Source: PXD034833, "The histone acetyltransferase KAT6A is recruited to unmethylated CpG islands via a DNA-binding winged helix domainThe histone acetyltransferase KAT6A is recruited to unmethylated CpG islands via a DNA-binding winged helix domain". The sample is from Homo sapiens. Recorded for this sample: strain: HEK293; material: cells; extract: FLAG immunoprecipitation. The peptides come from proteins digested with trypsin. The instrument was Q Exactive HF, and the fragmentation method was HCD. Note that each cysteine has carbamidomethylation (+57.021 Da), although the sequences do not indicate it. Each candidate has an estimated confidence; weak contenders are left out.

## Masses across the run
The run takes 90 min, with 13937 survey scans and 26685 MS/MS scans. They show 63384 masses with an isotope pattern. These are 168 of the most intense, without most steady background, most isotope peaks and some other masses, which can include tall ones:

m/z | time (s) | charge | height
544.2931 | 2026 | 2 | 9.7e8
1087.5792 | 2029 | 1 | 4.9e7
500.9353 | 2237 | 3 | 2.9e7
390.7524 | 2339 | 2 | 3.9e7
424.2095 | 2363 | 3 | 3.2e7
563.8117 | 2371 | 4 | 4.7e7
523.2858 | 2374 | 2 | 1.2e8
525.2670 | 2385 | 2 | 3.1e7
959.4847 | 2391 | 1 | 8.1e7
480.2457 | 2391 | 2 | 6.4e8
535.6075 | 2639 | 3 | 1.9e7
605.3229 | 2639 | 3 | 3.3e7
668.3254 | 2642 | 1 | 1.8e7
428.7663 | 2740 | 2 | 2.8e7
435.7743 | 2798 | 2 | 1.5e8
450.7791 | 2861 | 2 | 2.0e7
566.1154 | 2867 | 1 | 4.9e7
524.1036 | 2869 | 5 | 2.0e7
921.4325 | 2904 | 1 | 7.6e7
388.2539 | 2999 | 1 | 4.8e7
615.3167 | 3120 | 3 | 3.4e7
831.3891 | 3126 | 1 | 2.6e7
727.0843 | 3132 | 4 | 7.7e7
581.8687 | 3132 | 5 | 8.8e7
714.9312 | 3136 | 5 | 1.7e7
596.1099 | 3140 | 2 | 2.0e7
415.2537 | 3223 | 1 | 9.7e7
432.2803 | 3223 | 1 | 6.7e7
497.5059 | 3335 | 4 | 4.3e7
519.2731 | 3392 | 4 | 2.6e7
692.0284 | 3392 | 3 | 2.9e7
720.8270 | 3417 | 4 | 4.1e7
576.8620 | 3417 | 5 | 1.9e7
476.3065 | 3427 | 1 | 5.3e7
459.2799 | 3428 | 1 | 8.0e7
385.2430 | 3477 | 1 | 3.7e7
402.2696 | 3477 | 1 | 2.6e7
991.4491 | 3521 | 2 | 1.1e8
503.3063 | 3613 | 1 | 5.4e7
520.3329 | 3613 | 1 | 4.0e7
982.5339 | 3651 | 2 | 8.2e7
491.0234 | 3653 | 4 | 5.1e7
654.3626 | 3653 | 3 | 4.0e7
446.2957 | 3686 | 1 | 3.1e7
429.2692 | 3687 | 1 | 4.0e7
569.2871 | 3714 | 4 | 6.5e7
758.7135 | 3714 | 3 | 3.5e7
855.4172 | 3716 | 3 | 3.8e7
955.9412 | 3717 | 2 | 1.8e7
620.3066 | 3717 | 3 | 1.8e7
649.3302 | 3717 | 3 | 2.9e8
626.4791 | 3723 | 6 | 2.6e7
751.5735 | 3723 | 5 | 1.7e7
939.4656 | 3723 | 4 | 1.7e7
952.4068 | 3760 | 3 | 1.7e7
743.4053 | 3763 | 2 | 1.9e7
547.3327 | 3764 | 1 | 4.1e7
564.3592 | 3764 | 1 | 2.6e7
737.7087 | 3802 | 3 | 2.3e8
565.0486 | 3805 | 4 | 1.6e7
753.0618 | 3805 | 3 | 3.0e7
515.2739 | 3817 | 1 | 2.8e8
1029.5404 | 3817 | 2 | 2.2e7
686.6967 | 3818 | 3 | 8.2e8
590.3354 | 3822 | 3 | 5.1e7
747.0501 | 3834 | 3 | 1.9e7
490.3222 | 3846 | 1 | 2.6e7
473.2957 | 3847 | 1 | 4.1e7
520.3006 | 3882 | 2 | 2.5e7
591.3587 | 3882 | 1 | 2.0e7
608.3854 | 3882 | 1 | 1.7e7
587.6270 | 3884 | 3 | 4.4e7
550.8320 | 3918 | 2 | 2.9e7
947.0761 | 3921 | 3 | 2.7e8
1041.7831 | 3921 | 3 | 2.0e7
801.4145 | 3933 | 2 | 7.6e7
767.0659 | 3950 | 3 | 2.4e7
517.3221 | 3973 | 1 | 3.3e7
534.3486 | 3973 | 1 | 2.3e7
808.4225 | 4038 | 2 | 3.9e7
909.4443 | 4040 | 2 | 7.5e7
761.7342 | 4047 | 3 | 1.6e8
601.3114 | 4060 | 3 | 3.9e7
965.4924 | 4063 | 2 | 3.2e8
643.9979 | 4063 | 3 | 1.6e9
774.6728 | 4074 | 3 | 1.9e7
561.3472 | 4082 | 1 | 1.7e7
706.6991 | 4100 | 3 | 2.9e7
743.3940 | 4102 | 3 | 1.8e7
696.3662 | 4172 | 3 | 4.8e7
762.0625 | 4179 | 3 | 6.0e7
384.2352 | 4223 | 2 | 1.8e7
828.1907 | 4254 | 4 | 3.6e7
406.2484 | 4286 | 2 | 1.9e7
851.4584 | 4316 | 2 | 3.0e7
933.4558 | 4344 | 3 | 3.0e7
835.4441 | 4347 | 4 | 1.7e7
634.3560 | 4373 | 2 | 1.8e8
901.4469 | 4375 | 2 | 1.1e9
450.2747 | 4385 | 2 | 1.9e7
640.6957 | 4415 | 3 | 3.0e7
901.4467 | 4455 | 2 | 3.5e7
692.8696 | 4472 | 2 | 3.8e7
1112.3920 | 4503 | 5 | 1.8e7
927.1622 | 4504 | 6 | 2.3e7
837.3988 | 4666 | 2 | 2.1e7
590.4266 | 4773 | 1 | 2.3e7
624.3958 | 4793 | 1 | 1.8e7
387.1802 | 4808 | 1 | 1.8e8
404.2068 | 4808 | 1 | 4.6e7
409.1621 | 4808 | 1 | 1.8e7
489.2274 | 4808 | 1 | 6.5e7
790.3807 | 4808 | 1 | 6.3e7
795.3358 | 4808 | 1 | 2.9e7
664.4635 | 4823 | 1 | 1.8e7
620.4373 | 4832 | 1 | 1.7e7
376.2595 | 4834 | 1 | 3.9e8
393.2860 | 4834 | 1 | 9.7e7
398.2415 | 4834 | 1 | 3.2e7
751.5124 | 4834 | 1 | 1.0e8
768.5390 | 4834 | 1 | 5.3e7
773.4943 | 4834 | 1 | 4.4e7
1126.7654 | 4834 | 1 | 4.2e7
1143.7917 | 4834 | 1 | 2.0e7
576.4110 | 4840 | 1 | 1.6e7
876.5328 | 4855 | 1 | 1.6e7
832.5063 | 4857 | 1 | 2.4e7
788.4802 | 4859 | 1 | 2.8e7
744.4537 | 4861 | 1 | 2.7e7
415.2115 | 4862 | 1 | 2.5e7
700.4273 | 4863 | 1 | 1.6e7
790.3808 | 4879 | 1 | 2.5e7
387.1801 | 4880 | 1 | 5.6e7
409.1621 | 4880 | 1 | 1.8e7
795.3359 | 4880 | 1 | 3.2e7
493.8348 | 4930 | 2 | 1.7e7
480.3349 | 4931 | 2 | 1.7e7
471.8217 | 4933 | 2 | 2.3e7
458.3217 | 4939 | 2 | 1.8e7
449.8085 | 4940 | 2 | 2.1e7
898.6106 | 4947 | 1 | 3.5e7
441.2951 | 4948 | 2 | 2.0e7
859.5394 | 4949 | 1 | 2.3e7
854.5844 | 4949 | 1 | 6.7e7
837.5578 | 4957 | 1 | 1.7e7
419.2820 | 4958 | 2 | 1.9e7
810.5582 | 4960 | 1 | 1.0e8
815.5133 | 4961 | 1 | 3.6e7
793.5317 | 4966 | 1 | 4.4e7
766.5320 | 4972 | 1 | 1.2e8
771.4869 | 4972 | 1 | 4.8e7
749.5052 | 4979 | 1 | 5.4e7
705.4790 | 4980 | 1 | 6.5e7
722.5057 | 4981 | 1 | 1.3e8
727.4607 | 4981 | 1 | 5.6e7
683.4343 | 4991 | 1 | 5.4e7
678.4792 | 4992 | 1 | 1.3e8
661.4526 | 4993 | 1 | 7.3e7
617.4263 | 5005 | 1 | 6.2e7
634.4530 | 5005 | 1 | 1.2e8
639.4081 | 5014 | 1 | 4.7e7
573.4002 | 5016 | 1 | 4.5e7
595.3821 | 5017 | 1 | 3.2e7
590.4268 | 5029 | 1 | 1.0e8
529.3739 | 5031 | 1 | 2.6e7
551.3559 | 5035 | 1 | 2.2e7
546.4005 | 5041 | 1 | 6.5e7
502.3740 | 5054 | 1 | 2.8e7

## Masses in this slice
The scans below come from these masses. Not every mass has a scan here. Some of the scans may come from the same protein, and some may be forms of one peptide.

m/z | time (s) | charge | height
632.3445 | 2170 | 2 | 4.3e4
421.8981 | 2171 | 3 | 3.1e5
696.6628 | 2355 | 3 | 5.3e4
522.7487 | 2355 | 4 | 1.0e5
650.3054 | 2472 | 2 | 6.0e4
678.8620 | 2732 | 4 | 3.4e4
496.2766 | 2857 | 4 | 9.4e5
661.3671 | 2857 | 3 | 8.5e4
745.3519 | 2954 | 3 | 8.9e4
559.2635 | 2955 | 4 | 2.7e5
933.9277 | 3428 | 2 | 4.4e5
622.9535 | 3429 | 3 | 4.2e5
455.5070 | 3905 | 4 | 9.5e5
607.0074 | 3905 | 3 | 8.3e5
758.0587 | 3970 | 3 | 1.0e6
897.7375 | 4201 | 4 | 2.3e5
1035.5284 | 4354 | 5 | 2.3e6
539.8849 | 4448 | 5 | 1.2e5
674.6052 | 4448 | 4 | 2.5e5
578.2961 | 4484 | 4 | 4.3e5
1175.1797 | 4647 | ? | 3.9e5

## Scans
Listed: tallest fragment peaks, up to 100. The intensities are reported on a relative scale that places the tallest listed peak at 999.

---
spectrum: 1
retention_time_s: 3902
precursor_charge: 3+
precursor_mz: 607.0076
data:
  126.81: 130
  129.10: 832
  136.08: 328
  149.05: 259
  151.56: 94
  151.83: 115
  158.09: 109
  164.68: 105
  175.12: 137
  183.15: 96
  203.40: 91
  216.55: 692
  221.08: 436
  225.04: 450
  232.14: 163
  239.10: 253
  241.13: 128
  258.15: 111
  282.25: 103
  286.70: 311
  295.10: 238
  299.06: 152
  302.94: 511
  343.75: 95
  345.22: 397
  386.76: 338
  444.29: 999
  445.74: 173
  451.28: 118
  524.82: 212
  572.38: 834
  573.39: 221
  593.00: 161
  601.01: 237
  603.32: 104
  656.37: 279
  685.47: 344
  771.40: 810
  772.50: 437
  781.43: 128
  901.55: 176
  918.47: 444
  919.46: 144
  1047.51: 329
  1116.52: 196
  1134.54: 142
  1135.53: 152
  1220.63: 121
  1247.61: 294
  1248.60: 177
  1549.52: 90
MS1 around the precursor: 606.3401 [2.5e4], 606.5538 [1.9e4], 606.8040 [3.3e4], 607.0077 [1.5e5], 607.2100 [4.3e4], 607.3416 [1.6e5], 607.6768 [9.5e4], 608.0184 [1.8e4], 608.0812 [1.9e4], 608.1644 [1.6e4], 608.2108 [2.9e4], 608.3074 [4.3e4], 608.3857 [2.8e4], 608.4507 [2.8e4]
Proposed sequence: TRLGLDDFESLKVIGR (confidence 99%)
Peak identities: 158.09: y1-NH3, 175.12: y1, 232.14: y2, 241.13: b2-NH3, 258.15: b2, 286.70: y5^2, 345.22: y3, 386.76: y7^2, 444.29: y4, 451.28: y8^2, 524.82: y9^2, 572.38: y5, 601.01: precursor-H2O^3, 656.37: b6, 685.47: y6, 771.40: b7, 772.50: y7, 781.43: y14^2, 901.55: y8, 918.47: b8, 1047.51: b9, 1116.52: b10-H2O, 1134.54: b10, 1247.61: b11

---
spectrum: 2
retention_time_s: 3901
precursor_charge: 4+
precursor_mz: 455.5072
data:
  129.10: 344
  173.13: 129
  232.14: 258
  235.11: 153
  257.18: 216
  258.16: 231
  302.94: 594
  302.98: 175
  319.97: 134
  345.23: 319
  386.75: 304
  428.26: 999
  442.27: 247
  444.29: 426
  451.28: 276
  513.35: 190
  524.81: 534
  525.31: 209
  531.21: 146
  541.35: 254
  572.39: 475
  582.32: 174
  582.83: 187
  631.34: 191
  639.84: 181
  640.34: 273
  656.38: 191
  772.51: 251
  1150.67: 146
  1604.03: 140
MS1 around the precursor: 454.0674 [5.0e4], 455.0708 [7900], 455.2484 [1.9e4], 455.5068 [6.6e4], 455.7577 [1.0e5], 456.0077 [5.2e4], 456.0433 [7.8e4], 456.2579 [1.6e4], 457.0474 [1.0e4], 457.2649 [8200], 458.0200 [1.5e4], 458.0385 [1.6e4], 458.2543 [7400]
Same neutral mass as scan 1, at another charge and at about the same time. Recurring here: scan 1's y2, y3, y4, y5, y7, y7^2, y8^2 and y9^2.
Proposed sequence: TRLGLDDFESLKVIGR (confidence 99%)
Peak identities: 232.14: y2, 258.16: b2, 345.23: y3, 386.75: y7^2, 428.26: b4, 442.27: y8-H2O^2, 444.29: y4, 451.28: y8^2, 513.35: a5, 524.81: y9^2, 541.35: b5, 572.39: y5, 582.32: y10^2, 582.83: y10^2 13C, 639.84: y11^2, 640.34: y11^2 13C, 656.38: b6, 772.51: y7

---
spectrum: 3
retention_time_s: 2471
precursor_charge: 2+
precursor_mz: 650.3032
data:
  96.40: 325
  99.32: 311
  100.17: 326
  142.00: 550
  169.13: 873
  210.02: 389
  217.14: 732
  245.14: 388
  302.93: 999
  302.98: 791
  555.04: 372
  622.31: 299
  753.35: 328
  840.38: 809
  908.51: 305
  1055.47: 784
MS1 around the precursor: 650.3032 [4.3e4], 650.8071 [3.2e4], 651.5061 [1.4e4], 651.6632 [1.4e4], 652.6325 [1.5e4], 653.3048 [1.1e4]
Proposed sequence: LMSQSMSSVSSR (confidence 90%)
Peak identities: 217.14: a2, 622.31: y6, 753.35: y7, 840.38: y8, 1055.47: y10

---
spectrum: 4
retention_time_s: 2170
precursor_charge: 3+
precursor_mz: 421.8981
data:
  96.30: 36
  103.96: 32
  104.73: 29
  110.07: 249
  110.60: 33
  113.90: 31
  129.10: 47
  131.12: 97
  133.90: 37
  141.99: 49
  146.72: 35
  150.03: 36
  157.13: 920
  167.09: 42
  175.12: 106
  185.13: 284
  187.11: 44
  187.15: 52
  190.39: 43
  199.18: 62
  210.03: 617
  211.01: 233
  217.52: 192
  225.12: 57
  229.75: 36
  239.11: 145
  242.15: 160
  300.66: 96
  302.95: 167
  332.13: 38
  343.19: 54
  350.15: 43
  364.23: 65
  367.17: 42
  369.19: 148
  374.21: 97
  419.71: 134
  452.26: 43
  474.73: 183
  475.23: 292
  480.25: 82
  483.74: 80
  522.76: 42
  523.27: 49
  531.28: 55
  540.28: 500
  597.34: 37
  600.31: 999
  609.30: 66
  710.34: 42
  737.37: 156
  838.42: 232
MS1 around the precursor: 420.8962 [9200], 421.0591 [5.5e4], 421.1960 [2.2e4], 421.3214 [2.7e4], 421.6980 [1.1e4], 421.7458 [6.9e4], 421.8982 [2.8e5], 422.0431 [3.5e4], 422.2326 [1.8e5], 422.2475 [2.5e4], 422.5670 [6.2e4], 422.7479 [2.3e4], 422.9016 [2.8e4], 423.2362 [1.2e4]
Proposed sequence: ALLQTHPEAQR (confidence 99%)
Peak identities: 110.07: Imm-H, 157.13: a2, 175.12: y1, 185.13: b2, 239.11: internal TH, 242.15: internal LQ, 300.66: y5^2, 343.19: internal LQT, 367.17: internal QTH, 369.19: y6^2, 374.21: y3, 419.71: y7^2, 474.73: y8-H2O^2, 475.23: y8-NH3^2, 480.25: internal LQTH, 483.74: y8^2, 531.28: y9-H2O^2, 540.28: y9^2, 600.31: y5, 737.37: y6, 838.42: y7

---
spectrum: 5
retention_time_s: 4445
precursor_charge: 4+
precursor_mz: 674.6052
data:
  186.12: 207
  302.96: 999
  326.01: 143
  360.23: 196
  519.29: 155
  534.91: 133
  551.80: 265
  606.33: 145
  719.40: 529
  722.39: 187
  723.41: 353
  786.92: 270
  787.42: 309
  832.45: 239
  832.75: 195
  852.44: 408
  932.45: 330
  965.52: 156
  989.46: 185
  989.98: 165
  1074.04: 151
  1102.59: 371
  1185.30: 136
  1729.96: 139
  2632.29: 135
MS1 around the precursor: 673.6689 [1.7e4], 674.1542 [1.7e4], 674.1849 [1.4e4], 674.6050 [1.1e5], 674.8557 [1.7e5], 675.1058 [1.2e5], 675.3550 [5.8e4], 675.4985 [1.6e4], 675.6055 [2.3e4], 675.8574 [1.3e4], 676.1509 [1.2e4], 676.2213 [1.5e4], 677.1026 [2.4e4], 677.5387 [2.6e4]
Proposed sequence: SLGKYGIICMEDLIHEIYTVGKR (confidence 99%)
Peak identities: 186.12: internal GK, 360.23: y3, 551.80: y9^2, 606.33: b6, 719.40: b7, 722.39: y12^2, 723.41: y6, 786.92: y13^2, 787.42: y13^2 13C, 852.44: y14^2, 932.45: y15^2, 965.52: y8, 1074.04: y18^2, 1102.59: y9

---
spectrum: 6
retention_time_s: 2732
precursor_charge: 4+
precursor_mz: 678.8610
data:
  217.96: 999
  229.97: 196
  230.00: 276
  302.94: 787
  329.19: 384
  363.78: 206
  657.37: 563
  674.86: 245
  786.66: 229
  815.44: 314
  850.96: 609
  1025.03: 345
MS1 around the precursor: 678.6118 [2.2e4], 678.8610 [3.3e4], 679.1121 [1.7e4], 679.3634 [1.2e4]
Proposed sequence: ALLQTHPEAQRAIEAAPQEPEQKR isolated at M+1 (confidence 55%)
Peak identities: 329.19: y5^2, 657.37: y5, 815.44: b15^2, 850.96: b16^2

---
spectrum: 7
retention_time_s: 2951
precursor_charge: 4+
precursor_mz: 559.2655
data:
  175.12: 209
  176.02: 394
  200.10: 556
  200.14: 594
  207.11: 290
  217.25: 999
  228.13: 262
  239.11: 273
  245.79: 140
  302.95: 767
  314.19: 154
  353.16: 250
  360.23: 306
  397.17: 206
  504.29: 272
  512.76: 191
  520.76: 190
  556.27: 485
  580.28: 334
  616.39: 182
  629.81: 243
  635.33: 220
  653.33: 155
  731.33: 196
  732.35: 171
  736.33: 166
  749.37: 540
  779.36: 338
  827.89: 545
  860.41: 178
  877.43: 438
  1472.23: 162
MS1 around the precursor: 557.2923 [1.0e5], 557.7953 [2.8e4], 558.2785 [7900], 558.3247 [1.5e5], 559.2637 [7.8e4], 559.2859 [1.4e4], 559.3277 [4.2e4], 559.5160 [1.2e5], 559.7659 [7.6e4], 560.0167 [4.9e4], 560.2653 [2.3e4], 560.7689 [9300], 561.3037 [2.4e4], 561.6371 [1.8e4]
Proposed sequence: NLTHNPPSDFSFQNMNSKR (confidence 99%)
Peak identities: 175.12: y1, 200.14: a2, 228.13: b2, 239.11: internal TH, 353.16: internal THN, 397.17: internal PPSD, 504.29: y4, 512.76: y8^2, 556.27: y9^2, 580.28: b5, 629.81: y10^2, 635.33: y5, 732.35: y6-NH3, 749.37: y6, 779.36: y13^2, 827.89: y14^2, 860.41: y7-NH3, 877.43: y7

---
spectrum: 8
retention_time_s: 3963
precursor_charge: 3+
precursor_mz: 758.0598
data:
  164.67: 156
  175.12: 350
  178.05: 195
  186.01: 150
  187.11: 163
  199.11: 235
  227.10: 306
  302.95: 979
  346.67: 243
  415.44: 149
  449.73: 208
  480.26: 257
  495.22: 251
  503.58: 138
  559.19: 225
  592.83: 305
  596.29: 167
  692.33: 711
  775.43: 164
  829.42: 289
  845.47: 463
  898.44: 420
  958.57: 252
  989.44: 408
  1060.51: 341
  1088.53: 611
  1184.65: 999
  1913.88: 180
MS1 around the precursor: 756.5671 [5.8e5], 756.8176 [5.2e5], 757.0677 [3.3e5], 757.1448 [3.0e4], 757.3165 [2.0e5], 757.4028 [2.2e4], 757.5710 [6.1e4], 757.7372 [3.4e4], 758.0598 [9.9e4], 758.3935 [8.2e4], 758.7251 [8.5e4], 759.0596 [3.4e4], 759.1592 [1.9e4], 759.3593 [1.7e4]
Proposed sequence: VSSGRDLNCVPEIADTLGAVAK (confidence 90%)
Peak identities: 187.11: b2, 199.11: internal PE-CO, 227.10: internal PE, 495.22: b9^2, 592.83: y12^2, 829.42: b8, 845.47: y9, 958.57: y10, 989.44: b9, 1088.53: b10, 1184.65: y12

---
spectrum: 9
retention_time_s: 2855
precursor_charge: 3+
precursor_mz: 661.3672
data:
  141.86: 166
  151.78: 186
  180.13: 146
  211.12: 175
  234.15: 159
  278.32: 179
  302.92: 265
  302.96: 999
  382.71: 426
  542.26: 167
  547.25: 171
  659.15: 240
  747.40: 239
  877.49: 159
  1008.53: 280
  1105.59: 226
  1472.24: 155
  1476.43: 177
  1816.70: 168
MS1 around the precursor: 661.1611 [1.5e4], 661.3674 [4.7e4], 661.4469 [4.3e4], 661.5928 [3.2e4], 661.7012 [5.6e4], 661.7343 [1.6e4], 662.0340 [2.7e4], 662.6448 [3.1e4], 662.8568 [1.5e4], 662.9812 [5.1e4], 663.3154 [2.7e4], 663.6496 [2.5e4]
Proposed sequence: ARAHSIQIMKVEEIAASK (confidence 90%)
Peak identities: 211.12: b2-NH3, 234.15: y2, 382.71: b7^2, 747.40: y7, 877.49: b8, 1008.53: b9, 1105.59: y10

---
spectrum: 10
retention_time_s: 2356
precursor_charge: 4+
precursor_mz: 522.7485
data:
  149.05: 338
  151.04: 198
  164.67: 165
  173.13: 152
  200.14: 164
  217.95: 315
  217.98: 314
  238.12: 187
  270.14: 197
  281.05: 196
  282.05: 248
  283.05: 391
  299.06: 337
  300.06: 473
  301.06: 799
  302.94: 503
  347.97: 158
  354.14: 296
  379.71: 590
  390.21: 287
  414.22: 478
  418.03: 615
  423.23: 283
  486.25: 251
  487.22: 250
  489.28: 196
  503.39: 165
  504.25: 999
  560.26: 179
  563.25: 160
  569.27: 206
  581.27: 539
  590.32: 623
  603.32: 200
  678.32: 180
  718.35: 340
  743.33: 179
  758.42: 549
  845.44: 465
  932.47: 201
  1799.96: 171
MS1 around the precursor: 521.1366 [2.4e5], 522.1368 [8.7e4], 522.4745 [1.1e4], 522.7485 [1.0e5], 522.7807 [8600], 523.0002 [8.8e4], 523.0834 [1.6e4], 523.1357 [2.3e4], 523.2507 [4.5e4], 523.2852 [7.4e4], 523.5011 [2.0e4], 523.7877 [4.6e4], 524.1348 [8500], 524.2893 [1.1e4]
Proposed sequence: NIHTDPKESNFSDVNTNR (confidence 90%)
Peak identities: 200.14: a2, 354.14: internal HTD, 390.21: y3, 486.25: y4-H2O, 487.22: y4-NH3, 504.25: y4, 560.26: b10-NH3^2, 563.25: b5-H2O, 581.27: b5, 603.32: y5, 678.32: b6, 718.35: y6, 743.33: b13^2
Probably mixed in: LSSPATLNSR, charge 2, m/z 523.29; its peaks: 590.32: y5, 758.42: y7, 845.44: y8, 932.47: y9

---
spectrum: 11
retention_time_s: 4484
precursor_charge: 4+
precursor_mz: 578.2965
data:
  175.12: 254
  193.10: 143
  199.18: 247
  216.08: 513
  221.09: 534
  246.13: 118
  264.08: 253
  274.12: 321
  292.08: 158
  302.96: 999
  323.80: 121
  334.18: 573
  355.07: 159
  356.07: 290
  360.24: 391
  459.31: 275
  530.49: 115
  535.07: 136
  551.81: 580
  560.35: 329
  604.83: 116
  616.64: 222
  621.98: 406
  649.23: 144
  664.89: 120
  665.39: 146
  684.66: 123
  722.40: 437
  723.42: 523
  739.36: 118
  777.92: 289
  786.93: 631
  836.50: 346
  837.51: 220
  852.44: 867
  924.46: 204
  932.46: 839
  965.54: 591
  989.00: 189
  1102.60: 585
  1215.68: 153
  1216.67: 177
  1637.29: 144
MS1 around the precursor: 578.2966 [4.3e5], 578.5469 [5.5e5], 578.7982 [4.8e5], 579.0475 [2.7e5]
Relative to scan 5, the neutral mass is about 385.23 Da lighter. The peaks in common include scan 5's y6, y8, y9, y9^2, y12^2, y13^2, y14^2 and y15^2. Moved by the same mass: scan 5's b6 to 221.09 (b2 here).
Proposed sequence: YGIICMEDLIHEIYTVGKR (confidence 99%)
Peak identities: 175.12: y1, 193.10: a2, 221.09: b2, 246.13: internal IC-CO, 264.08: internal CM-CO, 274.12: internal IC, 292.08: internal CM, 334.18: b3, 360.24: y3, 459.31: y4, 551.81: y9^2, 560.35: y5, 621.98: y15^3, 664.89: y11^2, 665.39: y11^2 13C, 722.40: y12^2, 723.42: y6, 777.92: y13-H2O^2, 786.93: y13^2, 836.50: y7, 852.44: y14^2, 932.46: y15^2, 965.54: y8, 989.00: y16^2, 1102.60: y9, 1215.68: y10

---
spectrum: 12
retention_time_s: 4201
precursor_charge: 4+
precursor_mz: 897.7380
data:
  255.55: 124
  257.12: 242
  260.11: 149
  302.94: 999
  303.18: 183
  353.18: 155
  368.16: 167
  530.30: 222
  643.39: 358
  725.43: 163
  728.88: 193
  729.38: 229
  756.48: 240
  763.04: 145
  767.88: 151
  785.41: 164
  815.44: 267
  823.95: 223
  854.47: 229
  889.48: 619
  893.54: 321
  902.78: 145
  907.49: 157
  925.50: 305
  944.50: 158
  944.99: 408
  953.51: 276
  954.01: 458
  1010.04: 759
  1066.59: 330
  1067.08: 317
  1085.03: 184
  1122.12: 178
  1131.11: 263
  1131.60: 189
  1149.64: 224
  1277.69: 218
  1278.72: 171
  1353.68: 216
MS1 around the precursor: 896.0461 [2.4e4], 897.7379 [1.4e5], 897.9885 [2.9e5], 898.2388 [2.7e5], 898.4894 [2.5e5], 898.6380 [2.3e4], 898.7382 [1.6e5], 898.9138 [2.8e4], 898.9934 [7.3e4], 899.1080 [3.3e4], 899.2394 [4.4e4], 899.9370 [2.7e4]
Proposed sequence: EALGNKQLAFQQQLLQMQQLQQQHLLNLQR (confidence 90%)
Peak identities: 257.12: internal QQ, 260.11: internal QM, 303.18: y2, 353.18: b4-H2O, 530.30: y4, 643.39: y5, 728.88: b13^2, 729.38: b13^2 13C, 756.48: y6, 785.41: b14^2, 815.44: y13-NH3^2, 823.95: y13^2, 854.47: b8, 889.48: y14^2, 893.54: y7, 907.49: b9-H2O, 925.50: b9, 944.99: y15-NH3^2, 953.51: y15^2, 954.01: y15^2 13C, 1010.04: y16^2, 1066.59: y17^2, 1122.12: y18-NH3^2, 1149.64: y9, 1277.69: y10

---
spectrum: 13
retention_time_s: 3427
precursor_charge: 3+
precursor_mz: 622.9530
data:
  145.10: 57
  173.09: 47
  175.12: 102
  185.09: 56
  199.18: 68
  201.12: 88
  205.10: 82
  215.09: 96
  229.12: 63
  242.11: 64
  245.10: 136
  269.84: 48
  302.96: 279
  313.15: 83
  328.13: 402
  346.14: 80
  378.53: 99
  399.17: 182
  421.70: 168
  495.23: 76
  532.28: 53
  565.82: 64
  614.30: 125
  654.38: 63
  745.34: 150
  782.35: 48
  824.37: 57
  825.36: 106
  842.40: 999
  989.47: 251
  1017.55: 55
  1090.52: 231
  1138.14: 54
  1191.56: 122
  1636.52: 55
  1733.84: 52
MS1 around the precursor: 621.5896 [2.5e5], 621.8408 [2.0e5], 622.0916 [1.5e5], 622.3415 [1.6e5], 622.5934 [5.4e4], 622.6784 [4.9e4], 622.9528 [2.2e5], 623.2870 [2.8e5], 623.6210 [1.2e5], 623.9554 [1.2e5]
Proposed sequence: [Acetyl]-AMTAGTTTTFPMSNHTR (confidence 99%)
Peak identities: 145.10: internal TA-CO, 173.09: internal TA, 175.12: y1, 245.10: b2, 328.13: b3-H2O, 346.14: b3, 399.17: b4-H2O, 421.70: y7^2, 495.23: y8^2, 614.30: y5, 745.34: y6, 825.36: y7-NH3, 842.40: y7, 989.47: y8, 1090.52: y9, 1191.56: y10

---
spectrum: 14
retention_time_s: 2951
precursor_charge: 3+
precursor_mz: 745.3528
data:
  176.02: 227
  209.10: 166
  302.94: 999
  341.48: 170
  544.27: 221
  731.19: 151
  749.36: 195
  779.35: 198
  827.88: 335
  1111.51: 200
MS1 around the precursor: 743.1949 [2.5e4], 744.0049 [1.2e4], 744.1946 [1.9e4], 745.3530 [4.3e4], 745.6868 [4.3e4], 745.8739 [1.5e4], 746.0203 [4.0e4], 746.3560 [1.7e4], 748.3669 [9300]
The same neutral mass as scan 7, in a different charge state and at about the same time. Recurring here: that scan's y6, y13^2 and y14^2.
Proposed sequence: NLTHNPPSDFSFQNMNSKR (confidence 60%)
Peak identities: 749.36: y6, 779.35: y13^2, 827.88: y14^2, 1111.51: y9

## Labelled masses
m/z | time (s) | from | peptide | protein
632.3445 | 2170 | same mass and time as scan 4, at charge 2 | ALLQTHPEAQR | FLYWCH2
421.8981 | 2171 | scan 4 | ALLQTHPEAQR | FLYWCH2
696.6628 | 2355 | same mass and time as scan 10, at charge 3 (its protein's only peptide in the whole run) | NIHTDPKESNFSDVNTNR | LMBRD2 (rests on one peptide)
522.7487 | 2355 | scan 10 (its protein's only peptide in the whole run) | NIHTDPKESNFSDVNTNR | LMBRD2 (rests on one peptide)
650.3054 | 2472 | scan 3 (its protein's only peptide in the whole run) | LMSQSMSSVSSR | RB1CC1 (rests on one peptide)
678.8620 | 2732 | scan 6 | ALLQTHPEAQRAIEAAPQEPEQKR isolated at M+1 (uncertain) | FLYWCH2, if the peptide is right
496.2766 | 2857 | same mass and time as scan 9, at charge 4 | ARAHSIQIMKVEEIAASK | RPL18A
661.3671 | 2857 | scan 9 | ARAHSIQIMKVEEIAASK | RPL18A
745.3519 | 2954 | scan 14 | NLTHNPPSDFSFQNMNSKR (uncertain) | STK38L, if the peptide is right
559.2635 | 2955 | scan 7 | NLTHNPPSDFSFQNMNSKR | STK38L
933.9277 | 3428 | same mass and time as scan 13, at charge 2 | [Acetyl]-AMTAGTTTTFPMSNHTR | STK38L
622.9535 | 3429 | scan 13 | [Acetyl]-AMTAGTTTTFPMSNHTR | STK38L
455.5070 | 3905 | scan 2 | TRLGLDDFESLKVIGR | STK38L
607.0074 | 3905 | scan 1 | TRLGLDDFESLKVIGR | STK38L
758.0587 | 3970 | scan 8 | VSSGRDLNCVPEIADTLGAVAK | PRMT5
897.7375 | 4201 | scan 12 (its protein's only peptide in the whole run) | EALGNKQLAFQQQLLQMQQLQQQHLLNLQR | FOXP4 (rests on one peptide)
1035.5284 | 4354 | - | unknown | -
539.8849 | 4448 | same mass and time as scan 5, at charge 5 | SLGKYGIICMEDLIHEIYTVGKR | RPL7
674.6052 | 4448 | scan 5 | SLGKYGIICMEDLIHEIYTVGKR | RPL7
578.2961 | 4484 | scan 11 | YGIICMEDLIHEIYTVGKR | RPL7
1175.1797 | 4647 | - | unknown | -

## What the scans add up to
- Scans 1, 2, 7 and 13: 3 peptides of Serine/threonine-protein kinase 38-like (STK38L, Q9Y2H1). These scans cover residues 2-18, 83-98 and 249-267 of its 464 residues. Scan 14 may belong here too.
- Scans 5 and 11: 2 peptides of Large ribosomal subunit protein uL30 (RPL7, P18124). These scans cover residues 178-200 of its 248 residues.